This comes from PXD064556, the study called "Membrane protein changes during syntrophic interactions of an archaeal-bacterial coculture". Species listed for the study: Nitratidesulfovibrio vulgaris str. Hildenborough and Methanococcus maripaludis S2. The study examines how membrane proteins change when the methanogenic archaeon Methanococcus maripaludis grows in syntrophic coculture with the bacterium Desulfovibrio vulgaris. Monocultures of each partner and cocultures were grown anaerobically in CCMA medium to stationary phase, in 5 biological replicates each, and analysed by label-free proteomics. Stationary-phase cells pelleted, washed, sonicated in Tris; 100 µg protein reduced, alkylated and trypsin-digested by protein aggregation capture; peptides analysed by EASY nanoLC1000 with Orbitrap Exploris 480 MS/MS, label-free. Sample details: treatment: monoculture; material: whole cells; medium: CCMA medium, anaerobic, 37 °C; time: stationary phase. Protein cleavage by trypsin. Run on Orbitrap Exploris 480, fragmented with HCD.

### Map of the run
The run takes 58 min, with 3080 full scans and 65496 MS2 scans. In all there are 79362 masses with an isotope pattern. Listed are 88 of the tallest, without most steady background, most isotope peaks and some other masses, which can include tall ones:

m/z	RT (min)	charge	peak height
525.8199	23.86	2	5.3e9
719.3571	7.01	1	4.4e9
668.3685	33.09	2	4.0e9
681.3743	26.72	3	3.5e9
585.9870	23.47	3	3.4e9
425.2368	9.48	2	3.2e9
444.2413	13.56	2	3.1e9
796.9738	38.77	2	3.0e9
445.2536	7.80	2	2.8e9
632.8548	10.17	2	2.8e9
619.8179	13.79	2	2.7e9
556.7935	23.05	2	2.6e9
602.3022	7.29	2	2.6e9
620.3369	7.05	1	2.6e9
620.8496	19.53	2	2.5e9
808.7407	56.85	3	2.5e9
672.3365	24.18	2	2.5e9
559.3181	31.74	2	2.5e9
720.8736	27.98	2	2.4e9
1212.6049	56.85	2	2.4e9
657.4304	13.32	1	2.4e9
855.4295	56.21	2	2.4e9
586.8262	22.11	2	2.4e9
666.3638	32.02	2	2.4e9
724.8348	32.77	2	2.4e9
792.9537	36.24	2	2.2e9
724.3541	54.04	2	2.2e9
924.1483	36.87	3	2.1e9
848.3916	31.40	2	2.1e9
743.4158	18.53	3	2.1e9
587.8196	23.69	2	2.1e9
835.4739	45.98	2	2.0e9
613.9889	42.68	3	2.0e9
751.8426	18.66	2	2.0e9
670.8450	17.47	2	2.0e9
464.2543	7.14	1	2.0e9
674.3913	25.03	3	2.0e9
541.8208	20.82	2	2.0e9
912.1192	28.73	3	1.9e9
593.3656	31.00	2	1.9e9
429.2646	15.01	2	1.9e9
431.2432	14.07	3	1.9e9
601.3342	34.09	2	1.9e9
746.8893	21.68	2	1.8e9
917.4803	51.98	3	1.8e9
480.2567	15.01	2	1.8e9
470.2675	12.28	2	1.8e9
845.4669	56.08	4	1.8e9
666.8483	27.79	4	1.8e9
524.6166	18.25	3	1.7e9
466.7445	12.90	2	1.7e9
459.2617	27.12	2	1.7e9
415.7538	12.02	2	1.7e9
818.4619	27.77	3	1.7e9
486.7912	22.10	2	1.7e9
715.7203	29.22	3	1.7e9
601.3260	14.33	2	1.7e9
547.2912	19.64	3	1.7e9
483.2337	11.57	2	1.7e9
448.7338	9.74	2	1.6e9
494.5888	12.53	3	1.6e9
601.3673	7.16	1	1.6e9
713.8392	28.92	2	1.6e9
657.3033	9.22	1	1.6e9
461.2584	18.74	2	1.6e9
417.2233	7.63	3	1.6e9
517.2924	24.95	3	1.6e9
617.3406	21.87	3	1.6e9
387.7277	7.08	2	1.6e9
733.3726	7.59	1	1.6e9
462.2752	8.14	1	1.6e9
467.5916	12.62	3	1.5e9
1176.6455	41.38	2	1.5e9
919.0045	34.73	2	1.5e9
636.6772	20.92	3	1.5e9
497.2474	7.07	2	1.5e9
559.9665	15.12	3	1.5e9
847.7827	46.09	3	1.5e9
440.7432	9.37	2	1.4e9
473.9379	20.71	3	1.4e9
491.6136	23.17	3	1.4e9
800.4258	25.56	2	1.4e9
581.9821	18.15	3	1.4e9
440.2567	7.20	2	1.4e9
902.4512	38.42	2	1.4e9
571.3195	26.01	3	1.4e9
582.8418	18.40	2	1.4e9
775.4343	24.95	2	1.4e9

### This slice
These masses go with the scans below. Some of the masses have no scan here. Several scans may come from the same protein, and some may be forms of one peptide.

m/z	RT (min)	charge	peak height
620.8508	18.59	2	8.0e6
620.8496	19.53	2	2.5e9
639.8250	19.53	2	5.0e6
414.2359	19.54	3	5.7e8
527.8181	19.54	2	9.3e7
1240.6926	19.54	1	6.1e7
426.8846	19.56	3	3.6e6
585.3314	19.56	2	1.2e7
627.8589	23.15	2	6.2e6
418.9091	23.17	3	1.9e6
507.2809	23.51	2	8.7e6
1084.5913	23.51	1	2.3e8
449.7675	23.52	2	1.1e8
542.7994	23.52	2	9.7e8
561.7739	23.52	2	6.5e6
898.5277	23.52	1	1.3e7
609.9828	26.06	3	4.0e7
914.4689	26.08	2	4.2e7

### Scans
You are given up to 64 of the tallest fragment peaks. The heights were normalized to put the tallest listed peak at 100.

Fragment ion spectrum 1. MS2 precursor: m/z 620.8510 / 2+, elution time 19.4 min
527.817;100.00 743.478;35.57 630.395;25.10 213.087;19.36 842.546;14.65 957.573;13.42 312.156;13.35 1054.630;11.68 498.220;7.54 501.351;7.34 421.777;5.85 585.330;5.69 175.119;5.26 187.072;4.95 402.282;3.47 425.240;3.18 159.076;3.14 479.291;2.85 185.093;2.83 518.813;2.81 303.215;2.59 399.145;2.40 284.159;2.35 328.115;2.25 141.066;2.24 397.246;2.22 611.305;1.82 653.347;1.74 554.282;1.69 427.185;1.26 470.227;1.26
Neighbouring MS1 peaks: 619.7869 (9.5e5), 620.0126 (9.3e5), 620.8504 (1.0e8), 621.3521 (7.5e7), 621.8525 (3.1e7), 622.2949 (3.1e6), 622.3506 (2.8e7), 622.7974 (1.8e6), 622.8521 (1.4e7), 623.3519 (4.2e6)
Proposed peptide: ADPDVIEVVKR
How sure: 0.99
Alternatives: n/a
Fragment assignments:
| m/z | ion |
|---|---|
| 159.076 | a2+ |
| 175.119 | y1+ |
| 185.093 | int DP-CO |
| 187.072 | b2+ |
| 213.087 | int DP |
| 303.215 | y2+ |
| 312.156 | int PDV |
| 328.115 | int DPD |
| 402.282 | y3+ |
| 421.777 | y7++ |
| 425.240 | int PDVI |
| 427.185 | int DPDV |
| 470.227 | a5+ |
| 479.291 | y8++ |
| 498.220 | b5+ |
| 501.351 | y4+ |
| 518.813 | y9-H2O++ |
| 527.817 | y9++ |
| 554.282 | int PDVIE |
| 585.330 | y10++ |
| 611.305 | b6+ |
| 630.395 | y5+ |
| 653.347 | int PDVIEV |
| 743.478 | y6+ |
| 842.546 | y7+ |
| 957.573 | y8+ |
| 1054.630 | y9+ |

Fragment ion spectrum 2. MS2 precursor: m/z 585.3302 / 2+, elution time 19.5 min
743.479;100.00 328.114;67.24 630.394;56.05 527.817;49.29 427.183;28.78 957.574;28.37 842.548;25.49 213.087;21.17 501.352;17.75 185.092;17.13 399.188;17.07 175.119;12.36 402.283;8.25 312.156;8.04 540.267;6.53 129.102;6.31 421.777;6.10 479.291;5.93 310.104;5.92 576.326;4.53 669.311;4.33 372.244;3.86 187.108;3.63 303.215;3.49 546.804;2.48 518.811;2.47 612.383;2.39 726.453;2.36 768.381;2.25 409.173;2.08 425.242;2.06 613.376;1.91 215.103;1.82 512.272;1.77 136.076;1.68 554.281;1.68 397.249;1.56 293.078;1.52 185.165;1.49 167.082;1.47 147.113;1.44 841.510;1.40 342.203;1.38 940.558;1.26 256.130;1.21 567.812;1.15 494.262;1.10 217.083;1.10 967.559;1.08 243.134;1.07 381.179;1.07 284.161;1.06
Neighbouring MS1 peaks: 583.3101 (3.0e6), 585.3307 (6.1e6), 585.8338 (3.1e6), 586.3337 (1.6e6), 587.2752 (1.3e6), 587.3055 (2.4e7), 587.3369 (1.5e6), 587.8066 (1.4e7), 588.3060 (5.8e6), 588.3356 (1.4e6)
Compared with scan 1, this peptide measures about 71.04 Da lighter. Shared peaks include scan 1's y4+, y5+, y6+, y7+, y7++, y8+, y8++ and y9++. Shifted by that mass: that scan's b5+ to 427.183 (b4+ here), b6+ to 540.267 (b5+ here).
Proposed peptide: DPDVIEVVKR
How sure: 0.99
Alternatives: n/a
Fragment assignments:
| m/z | ion |
|---|---|
| 175.119 | y1+ |
| 185.092 | a2+ |
| 187.108 | int DV-CO |
| 213.087 | b2+ |
| 215.103 | int DV |
| 243.134 | int IE |
| 303.215 | y2+ |
| 310.104 | b3-H2O+ |
| 312.156 | int PDV |
| 328.114 | b3+ |
| 342.203 | int VIE |
| 372.244 | y6++ |
| 399.188 | a4+ |
| 402.283 | y3+ |
| 409.173 | b4-H2O+ |
| 421.777 | y7++ |
| 425.242 | int PDVI |
| 427.183 | b4+ |
| 479.291 | y8++ |
| 501.352 | y4+ |
| 512.272 | a5+ |
| 518.811 | y9-H2O++ |
| 527.817 | y9++ |
| 540.267 | b5+ |
| 554.281 | int PDVIE |
| 576.326 | parent-H2O++ |
| 612.383 | y5-H2O+ |
| 630.394 | y5+ |
| 669.311 | b6+ |
| 726.453 | y6-NH3+ |
| 743.479 | y6+ |
| 768.381 | b7+ |
| 842.548 | y7+ |
| 957.574 | y8+ |

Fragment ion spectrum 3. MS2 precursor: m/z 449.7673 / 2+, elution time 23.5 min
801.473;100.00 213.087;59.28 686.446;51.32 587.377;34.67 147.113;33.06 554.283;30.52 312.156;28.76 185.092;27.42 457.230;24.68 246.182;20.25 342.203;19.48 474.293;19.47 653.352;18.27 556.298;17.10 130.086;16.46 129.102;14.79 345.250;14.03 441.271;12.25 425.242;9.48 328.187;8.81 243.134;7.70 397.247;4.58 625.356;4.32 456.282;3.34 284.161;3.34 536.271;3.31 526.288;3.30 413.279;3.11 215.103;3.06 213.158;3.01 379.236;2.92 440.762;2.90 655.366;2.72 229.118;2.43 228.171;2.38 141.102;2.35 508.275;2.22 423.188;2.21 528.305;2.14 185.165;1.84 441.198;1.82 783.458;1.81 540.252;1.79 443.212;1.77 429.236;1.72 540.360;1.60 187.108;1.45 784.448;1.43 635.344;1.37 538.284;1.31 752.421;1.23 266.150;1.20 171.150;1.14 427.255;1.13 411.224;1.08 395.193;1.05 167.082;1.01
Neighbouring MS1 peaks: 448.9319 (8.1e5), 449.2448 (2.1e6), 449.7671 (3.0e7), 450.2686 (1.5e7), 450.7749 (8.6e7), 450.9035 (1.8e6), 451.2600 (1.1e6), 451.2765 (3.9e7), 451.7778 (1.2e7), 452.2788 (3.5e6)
Proposed peptide: PDVIEVVK
How sure: 0.99
Alternatives: n/a
Fragment assignments:
| m/z | ion |
|---|---|
| 129.102 | y1-H2O+ |
| 130.086 | y1-NH3+ |
| 147.113 | y1+ |
| 185.092 | a2+ |
| 185.165 | int VI-CO |
| 187.108 | int DV-CO |
| 213.087 | b2+ |
| 213.158 | int VI |
| 215.103 | int DV |
| 228.171 | y2-H2O+ |
| 229.118 | int EV |
| 243.134 | int IE |
| 246.182 | y2+ |
| 284.161 | a3+ |
| 312.156 | b3+ |
| 328.187 | int DVI |
| 342.203 | int VIE |
| 345.250 | y3+ |
| 397.247 | a4+ |
| 425.242 | b4+ |
| 440.762 | parent-H2O++ |
| 441.271 | int VIEV |
| 456.282 | y4-H2O+ |
| 457.230 | int DVIE |
| 474.293 | y4+ |
| 526.288 | a5+ |
| 536.271 | b5-H2O+ |
| 554.283 | b5+ |
| 587.377 | y5+ |
| 625.356 | a6+ |
| 635.344 | b6-H2O+ |
| 653.352 | b6+ |
| 686.446 | y6+ |
| 752.421 | b7+ |
| 783.458 | y7-H2O+ |
| 784.448 | y7-NH3+ |
| 801.473 | y7+ |

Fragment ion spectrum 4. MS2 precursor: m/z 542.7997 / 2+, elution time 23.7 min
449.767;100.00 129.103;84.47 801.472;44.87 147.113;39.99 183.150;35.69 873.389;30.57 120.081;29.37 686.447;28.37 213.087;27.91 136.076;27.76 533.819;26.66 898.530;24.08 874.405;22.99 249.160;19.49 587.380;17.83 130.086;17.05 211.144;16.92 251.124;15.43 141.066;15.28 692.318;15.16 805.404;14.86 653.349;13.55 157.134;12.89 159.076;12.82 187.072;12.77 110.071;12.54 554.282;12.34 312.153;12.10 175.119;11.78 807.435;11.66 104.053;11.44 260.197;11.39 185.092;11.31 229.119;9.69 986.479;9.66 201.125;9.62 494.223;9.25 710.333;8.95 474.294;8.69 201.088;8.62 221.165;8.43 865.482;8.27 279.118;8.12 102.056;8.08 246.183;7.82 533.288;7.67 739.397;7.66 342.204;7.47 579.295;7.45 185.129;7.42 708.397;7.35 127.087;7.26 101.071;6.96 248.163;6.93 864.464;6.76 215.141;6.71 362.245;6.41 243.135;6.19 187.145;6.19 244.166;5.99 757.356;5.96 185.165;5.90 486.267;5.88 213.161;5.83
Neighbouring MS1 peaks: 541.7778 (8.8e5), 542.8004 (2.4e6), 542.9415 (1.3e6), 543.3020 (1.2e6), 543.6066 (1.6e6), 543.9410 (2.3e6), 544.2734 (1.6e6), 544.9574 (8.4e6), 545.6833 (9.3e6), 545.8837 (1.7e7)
Against scan 1, the neutral mass is about 156.10 Da lighter. Recurring here: scan 1's b2+. Shifted by that mass: that scan's y2+ to 147.113 (y1+ here), y3+ to 246.183 (y2+ here), y5+ to 474.294 (y4+ here), y6+ to 587.380 (y5+ here), y7+ to 686.447 (y6+ here).
Proposed peptide: ADPDVIEVVK
How sure: 0.99
Alternatives: n/a
Fragment assignments:
| m/z | ion |
|---|---|
| 102.056 | E immonium |
| 129.103 | y1-H2O+ |
| 130.086 | y1-NH3+ |
| 147.113 | y1+ |
| 159.076 | a2+ |
| 187.072 | b2+ |
| 246.183 | y2+ |
| 342.204 | int VIE |
| 449.767 | y8++ |
| 474.294 | y4+ |
| 554.282 | int PDVIE |
| 587.380 | y5+ |
| 653.349 | int PDVIEV |
| 686.447 | y6+ |
| 801.472 | y7+ |
| 898.530 | y8+ |

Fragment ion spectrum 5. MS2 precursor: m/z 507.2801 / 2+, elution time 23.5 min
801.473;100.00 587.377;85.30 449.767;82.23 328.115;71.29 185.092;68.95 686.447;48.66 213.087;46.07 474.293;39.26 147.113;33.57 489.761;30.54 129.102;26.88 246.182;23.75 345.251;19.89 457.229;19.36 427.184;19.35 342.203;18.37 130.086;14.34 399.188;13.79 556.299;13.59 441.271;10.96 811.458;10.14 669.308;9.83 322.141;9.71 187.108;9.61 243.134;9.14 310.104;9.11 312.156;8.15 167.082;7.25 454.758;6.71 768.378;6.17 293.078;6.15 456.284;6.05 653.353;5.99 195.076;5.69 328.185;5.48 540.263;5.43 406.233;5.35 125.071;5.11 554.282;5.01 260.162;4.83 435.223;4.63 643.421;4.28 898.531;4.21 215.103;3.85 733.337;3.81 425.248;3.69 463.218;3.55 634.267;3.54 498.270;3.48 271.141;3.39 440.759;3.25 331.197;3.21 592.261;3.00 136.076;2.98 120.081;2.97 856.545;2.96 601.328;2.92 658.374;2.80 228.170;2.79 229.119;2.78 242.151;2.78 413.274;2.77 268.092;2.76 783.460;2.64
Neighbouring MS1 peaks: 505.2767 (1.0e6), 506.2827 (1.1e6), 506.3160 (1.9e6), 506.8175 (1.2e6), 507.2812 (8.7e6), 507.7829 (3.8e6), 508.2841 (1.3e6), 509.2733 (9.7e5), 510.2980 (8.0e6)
Relative to scan 4, the neutral mass is about 71.04 Da lighter. The two peak together, so the shorter may have broken off the longer in the ion source. Recurring here: that scan's y1+, y2+, y4+, y5+, y6+, y7+, y8+ and y8++.
Proposed peptide: DPDVIEVVK
How sure: 0.99
Alternatives: n/a
Fragment assignments:
| m/z | ion |
|---|---|
| 129.102 | y1-H2O+ |
| 130.086 | y1-NH3+ |
| 147.113 | y1+ |
| 185.092 | a2+ |
| 187.108 | int DV-CO |
| 195.076 | b2-H2O+ |
| 213.087 | b2+ |
| 215.103 | int DV |
| 228.170 | y2-H2O+ |
| 229.119 | int EV |
| 243.134 | int IE |
| 246.182 | y2+ |
| 310.104 | b3-H2O+ |
| 312.156 | int PDV |
| 328.115 | b3+ |
| 328.185 | int DVI |
| 342.203 | int VIE |
| 345.251 | y3+ |
| 399.188 | a4+ |
| 427.184 | b4+ |
| 440.759 | y8-H2O++ |
| 441.271 | int VIEV |
| 449.767 | y8++ |
| 456.284 | y4-H2O+ |
| 457.229 | int DVIE |
| 474.293 | y4+ |
| 498.270 | parent-H2O++ |
| 540.263 | b5+ |
| 554.282 | int PDVIE |
| 587.377 | y5+ |
| 653.353 | int PDVIEV |
| 669.308 | b6+ |
| 686.447 | y6+ |
| 768.378 | b7+ |
| 783.460 | y7-H2O+ |
| 801.473 | y7+ |
| 898.531 | y8+ |

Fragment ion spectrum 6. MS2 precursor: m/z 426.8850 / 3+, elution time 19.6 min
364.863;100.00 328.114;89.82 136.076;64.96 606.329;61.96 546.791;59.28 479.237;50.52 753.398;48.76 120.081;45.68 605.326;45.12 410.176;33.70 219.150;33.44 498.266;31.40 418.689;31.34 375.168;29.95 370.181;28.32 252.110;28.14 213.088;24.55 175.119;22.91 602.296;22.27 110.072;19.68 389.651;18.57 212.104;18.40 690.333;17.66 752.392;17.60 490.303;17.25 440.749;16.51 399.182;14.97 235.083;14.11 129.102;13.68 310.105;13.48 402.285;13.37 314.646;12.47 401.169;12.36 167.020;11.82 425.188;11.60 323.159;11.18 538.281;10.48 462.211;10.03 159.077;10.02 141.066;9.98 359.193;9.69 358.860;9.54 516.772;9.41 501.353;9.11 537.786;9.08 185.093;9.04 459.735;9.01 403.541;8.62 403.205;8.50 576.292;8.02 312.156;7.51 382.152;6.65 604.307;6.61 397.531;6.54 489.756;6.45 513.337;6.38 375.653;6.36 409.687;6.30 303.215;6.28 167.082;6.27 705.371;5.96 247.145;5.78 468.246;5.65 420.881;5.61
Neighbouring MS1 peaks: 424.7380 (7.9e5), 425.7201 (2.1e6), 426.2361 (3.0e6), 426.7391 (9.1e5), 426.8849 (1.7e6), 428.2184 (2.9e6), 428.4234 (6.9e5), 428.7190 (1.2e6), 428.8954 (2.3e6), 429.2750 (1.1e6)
Relative to scan 1, the neutral mass is about 37.95 Da heavier. The peaks in common include that scan's y1+, y2+, y3+ and y4+. Shifted by that mass, divided by the ion's charge: scan 1's y7++ to 440.749, y8++ to 498.266, y9++ to 546.791, y10++ to 604.307.
Proposed peptide: ADPDVIEVVKR and a calcium ion in place of two protons (+37.947 Da), position not fixed by the fragments
How sure: 0.90
Alternatives: n/a
Fragment assignments:
| m/z | ion |
|---|---|
| 159.077 | a2+ |
| 175.119 | y1+ |
| 303.215 | y2+ |
| 364.863 | y9+++ |
| 402.285 | y3+ |
| 403.205 | y10+++ |
| 403.541 | y10+++ isotope |
| 420.881 | parent-H2O+++ |
| 440.749 | y7++ |
| 489.756 | y8-NH3++ |
| 498.266 | y8++ |
| 501.353 | y4+ |
| 537.786 | y9-H2O++ |
| 538.281 | y9-NH3++ |
| 546.791 | y9++ |
| 604.307 | y10++ |

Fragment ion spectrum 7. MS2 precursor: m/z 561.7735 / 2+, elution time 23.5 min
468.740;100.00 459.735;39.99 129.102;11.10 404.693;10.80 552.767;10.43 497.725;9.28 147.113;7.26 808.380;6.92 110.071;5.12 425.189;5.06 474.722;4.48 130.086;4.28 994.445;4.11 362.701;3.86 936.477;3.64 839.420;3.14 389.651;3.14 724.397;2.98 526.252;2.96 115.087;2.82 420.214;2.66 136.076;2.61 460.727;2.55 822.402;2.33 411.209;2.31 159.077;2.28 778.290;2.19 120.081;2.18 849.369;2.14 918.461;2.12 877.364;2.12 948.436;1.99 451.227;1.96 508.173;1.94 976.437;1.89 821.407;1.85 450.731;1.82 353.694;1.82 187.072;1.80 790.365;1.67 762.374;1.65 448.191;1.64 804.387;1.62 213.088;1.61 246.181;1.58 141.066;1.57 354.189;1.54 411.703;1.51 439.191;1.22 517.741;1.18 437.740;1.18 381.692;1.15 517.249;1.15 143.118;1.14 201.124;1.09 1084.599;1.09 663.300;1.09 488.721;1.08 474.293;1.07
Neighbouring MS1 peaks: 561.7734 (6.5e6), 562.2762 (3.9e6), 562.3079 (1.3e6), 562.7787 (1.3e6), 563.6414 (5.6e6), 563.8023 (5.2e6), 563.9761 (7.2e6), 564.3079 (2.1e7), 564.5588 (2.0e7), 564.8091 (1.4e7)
Proposed peptide: unassigned

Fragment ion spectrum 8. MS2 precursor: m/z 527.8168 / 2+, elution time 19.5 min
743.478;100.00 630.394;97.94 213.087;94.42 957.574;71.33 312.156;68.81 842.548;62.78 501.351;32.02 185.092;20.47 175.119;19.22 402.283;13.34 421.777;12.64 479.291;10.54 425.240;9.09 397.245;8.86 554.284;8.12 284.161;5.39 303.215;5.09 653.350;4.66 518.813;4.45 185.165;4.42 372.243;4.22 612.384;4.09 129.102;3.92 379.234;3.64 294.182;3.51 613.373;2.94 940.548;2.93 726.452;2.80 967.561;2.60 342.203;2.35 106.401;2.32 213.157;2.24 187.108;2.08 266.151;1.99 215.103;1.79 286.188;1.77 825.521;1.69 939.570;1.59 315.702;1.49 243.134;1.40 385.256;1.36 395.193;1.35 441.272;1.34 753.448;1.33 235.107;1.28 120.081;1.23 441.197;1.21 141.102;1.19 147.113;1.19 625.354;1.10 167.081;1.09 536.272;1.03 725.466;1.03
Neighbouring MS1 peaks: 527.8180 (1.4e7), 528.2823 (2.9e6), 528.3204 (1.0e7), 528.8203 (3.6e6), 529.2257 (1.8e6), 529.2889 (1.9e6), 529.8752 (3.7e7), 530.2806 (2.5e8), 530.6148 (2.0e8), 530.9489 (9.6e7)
Compared with scan 2, the neutral mass is about 115.03 Da lighter. The two peak together, so the shorter may have broken off the longer in the ion source. Shared peaks include that scan's y4+, y5+, y6+, y6++, y7+, y7++, y8+ and y8++. Shifted by that mass: scan 2's b3+ to 213.087 (b2+ here), b4+ to 312.156 (b3+ here), b5+ to 425.240 (b4+ here), b6+ to 554.284 (b5+ here), b7+ to 653.350 (b6+ here).
Proposed peptide: PDVIEVVKR
How sure: 0.99
Alternatives: n/a
Fragment assignments:
| m/z | ion |
|---|---|
| 175.119 | y1+ |
| 185.092 | a2+ |
| 187.108 | int DV-CO |
| 213.087 | b2+ |
| 215.103 | int DV |
| 243.134 | int IE |
| 284.161 | a3+ |
| 286.188 | y2-NH3+ |
| 303.215 | y2+ |
| 312.156 | b3+ |
| 315.702 | y5++ |
| 342.203 | int VIE |
| 372.243 | y6++ |
| 385.256 | y3-NH3+ |
| 397.245 | a4+ |
| 402.283 | y3+ |
| 421.777 | y7++ |
| 425.240 | b4+ |
| 441.272 | int VIEV |
| 479.291 | y8++ |
| 501.351 | y4+ |
| 518.813 | parent-H2O++ |
| 536.272 | b5-H2O+ |
| 554.284 | b5+ |
| 612.384 | y5-H2O+ |
| 613.373 | y5-NH3+ |
| 625.354 | a6+ |
| 630.394 | y5+ |
| 653.350 | b6+ |
| 725.466 | y6-H2O+ |
| 726.452 | y6-NH3+ |
| 743.478 | y6+ |
| 825.521 | y7-NH3+ |
| 842.548 | y7+ |
| 939.570 | y8-H2O+ |
| 940.548 | y8-NH3+ |
| 957.574 | y8+ |

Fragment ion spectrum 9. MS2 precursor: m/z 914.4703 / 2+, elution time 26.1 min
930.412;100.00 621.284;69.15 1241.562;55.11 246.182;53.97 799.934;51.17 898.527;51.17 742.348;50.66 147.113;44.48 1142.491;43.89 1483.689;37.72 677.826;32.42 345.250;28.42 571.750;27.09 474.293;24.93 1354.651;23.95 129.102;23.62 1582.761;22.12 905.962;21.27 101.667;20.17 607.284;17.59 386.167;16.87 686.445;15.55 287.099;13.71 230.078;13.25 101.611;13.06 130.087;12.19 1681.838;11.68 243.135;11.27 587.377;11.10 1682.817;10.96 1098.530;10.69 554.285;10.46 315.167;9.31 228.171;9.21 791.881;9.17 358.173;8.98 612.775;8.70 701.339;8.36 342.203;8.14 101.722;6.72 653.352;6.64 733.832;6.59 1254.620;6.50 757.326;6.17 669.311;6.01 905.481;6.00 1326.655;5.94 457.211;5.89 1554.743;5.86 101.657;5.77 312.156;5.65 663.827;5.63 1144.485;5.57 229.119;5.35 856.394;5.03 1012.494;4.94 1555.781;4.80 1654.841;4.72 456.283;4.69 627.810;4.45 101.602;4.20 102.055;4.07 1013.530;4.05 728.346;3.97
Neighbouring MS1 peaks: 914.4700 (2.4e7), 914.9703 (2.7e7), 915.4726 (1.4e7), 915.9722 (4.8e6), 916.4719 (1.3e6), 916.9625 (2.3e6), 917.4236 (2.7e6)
Against scan 4, this peptide measures about 743.34 Da heavier. The peaks in common include that scan's y1+, y2+, y4+, y5+, y6+ and y8+. Moved by the same mass: that scan's b2+ to 930.412 (b9+ here).
Proposed peptide: NDGVAMRADPDVIEVVK
How sure: 0.99
Alternatives: n/a
Fragment assignments:
| m/z | ion |
|---|---|
| 102.055 | E immonium |
| 129.102 | y1-H2O+ |
| 130.087 | y1-NH3+ |
| 147.113 | y1+ |
| 228.171 | y2-H2O+ |
| 229.119 | int EV |
| 230.078 | b2+ |
| 243.135 | int IE |
| 246.182 | y2+ |
| 287.099 | b3+ |
| 312.156 | int PDV |
| 342.203 | int VIE |
| 345.250 | y3+ |
| 358.173 | a4+ |
| 386.167 | b4+ |
| 456.283 | y4-H2O+ |
| 474.293 | y4+ |
| 554.285 | int PDVIE |
| 571.750 | b11++ |
| 587.377 | y5+ |
| 612.775 | b12-NH3++ |
| 621.284 | b12++ |
| 653.352 | int PDVIEV |
| 669.311 | b13-NH3++ |
| 677.826 | b13++ |
| 686.445 | y6+ |
| 733.832 | b14-NH3++ |
| 742.348 | b14++ |
| 791.881 | b15++ |
| 799.934 | y15++ |
| 898.527 | y8+ |
| 905.962 | parent-NH3++ |
| 930.412 | b9+ |
| 1142.491 | b11+ |
| 1241.562 | b12+ |
| 1326.655 | a13+ |
| 1354.651 | b13+ |
| 1483.689 | b14+ |
| 1582.761 | b15+ |
| 1681.838 | b16+ |

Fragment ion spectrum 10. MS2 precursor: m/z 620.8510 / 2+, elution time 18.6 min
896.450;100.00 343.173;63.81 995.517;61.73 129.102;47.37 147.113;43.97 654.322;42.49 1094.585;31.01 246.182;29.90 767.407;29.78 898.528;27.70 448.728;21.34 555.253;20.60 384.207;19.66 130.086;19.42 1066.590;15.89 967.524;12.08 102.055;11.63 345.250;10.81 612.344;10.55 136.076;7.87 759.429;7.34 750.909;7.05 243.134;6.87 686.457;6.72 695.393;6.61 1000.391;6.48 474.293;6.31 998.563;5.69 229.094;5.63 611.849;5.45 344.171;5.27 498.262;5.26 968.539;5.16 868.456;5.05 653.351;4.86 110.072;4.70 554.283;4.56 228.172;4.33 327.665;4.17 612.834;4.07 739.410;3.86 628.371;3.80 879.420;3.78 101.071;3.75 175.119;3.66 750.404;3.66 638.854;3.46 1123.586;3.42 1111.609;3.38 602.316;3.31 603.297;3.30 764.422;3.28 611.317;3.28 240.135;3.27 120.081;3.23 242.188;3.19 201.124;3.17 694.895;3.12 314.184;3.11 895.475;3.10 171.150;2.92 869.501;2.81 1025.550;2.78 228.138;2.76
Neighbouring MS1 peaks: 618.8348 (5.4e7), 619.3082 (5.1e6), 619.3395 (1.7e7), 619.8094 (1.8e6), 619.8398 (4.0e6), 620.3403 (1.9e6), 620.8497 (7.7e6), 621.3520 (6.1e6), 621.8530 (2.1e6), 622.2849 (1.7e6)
Compared with scan 4, the neutral mass is about 156.10 Da heavier. Shared peaks include scan 4's y1+, y2+, y4+ and y8+. Moved by the same mass: that scan's b2+ to 343.173 (b3+ here).
Proposed peptide: RADPDVIEVVK
How sure: 0.99
Alternatives: n/a
Fragment assignments:
| m/z | ion |
|---|---|
| 102.055 | E immonium |
| 129.102 | y1-H2O+ |
| 130.086 | y1-NH3+ |
| 147.113 | y1+ |
| 228.172 | y2-H2O+ |
| 243.134 | int IE |
| 246.182 | y2+ |
| 327.665 | b6++ |
| 343.173 | b3+ |
| 345.250 | y3+ |
| 384.207 | b7++ |
| 448.728 | b8++ |
| 474.293 | y4+ |
| 498.262 | b9++ |
| 554.283 | int PDVIE |
| 555.253 | b5+ |
| 611.849 | parent-H2O++ |
| 653.351 | int PDVIEV |
| 654.322 | b6+ |
| 739.410 | a7+ |
| 767.407 | b7+ |
| 868.456 | a8+ |
| 879.420 | b8-NH3+ |
| 896.450 | b8+ |
| 898.528 | y8+ |
| 967.524 | a9+ |
| 995.517 | b9+ |
| 1066.590 | y10-H2O+ |
| 1094.585 | b10+ |

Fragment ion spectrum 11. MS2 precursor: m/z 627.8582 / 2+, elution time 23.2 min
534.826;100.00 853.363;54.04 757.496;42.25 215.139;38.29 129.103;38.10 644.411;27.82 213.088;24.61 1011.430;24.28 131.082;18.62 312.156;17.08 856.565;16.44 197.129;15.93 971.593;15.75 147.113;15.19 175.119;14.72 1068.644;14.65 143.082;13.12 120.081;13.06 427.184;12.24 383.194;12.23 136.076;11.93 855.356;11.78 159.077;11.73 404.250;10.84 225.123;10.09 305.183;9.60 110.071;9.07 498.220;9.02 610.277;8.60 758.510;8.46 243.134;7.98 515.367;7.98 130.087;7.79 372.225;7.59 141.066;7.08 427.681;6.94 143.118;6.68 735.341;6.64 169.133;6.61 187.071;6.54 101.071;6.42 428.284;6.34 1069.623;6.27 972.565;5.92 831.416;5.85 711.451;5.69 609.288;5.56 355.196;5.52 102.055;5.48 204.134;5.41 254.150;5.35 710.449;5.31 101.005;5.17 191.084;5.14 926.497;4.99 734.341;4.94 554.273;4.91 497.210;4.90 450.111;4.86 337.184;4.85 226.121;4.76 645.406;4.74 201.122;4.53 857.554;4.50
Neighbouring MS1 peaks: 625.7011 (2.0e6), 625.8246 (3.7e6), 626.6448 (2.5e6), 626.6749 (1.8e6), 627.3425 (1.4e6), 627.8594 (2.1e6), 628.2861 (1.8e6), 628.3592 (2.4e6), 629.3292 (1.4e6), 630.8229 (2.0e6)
Relative to scan 1, this peptide measures about 14.01 Da heavier. Shared peaks include scan 1's b2+, b5+ and y1+. Moved by the same mass: scan 1's y4+ to 515.367, y5+ to 644.411, y6+ to 757.496, y7+ to 856.565, y8+ to 971.593.
Proposed peptide: ADPDVIEVVK(me)R
How sure: 0.85
Alternatives: n/a
Fragment assignments:
| m/z | ion |
|---|---|
| 102.055 | E immonium |
| 159.077 | a2+ |
| 175.119 | y1+ |
| 187.071 | b2+ |
| 312.156 | int PDV |
| 427.184 | int DPDV |
| 498.220 | b5+ |
| 515.367 | y4+ |
| 534.826 | y9++ |
| 644.411 | y5+ |
| 757.496 | y6+ |
| 856.565 | y7+ |
| 971.593 | y8+ |
| 1068.644 | y9+ |

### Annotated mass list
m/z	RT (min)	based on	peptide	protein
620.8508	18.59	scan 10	RADPDVIEVVK	mcrG
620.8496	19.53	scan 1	ADPDVIEVVKR	mcrG
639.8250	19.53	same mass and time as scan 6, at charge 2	ADPDVIEVVKR and a calcium ion in place of two protons (+37.947 Da), position not fixed by the fragments	mcrG
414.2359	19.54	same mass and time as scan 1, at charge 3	ADPDVIEVVKR	mcrG
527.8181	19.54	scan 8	PDVIEVVKR	mcrG
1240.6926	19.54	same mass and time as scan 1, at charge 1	ADPDVIEVVKR	mcrG
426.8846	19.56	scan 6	ADPDVIEVVKR + a calcium ion in place of two protons (+37.947 Da) (site open)	mcrG
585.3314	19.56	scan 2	DPDVIEVVKR	mcrG
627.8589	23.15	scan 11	ADPDVIEVVK(me)R	mcrG
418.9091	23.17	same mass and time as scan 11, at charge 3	ADPDVIEVVK(me)R	mcrG
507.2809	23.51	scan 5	DPDVIEVVK	mcrG
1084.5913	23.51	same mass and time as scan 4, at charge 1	ADPDVIEVVK	mcrG
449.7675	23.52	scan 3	PDVIEVVK	mcrG
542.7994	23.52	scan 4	ADPDVIEVVK	mcrG
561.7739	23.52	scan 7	unknown	-
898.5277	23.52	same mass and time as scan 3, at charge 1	PDVIEVVK	mcrG
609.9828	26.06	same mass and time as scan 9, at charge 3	NDGVAMRADPDVIEVVK	mcrG
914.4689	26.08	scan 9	NDGVAMRADPDVIEVVK	mcrG

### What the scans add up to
- Scans 1, 2, 3, 4, 5, 6, 8, 9, 10 and 11: 8 peptides of Methyl-coenzyme M reductase subunit gamma (mcrG, Q6LWZ6). These scans cover residues 223-240 of its 260 residues.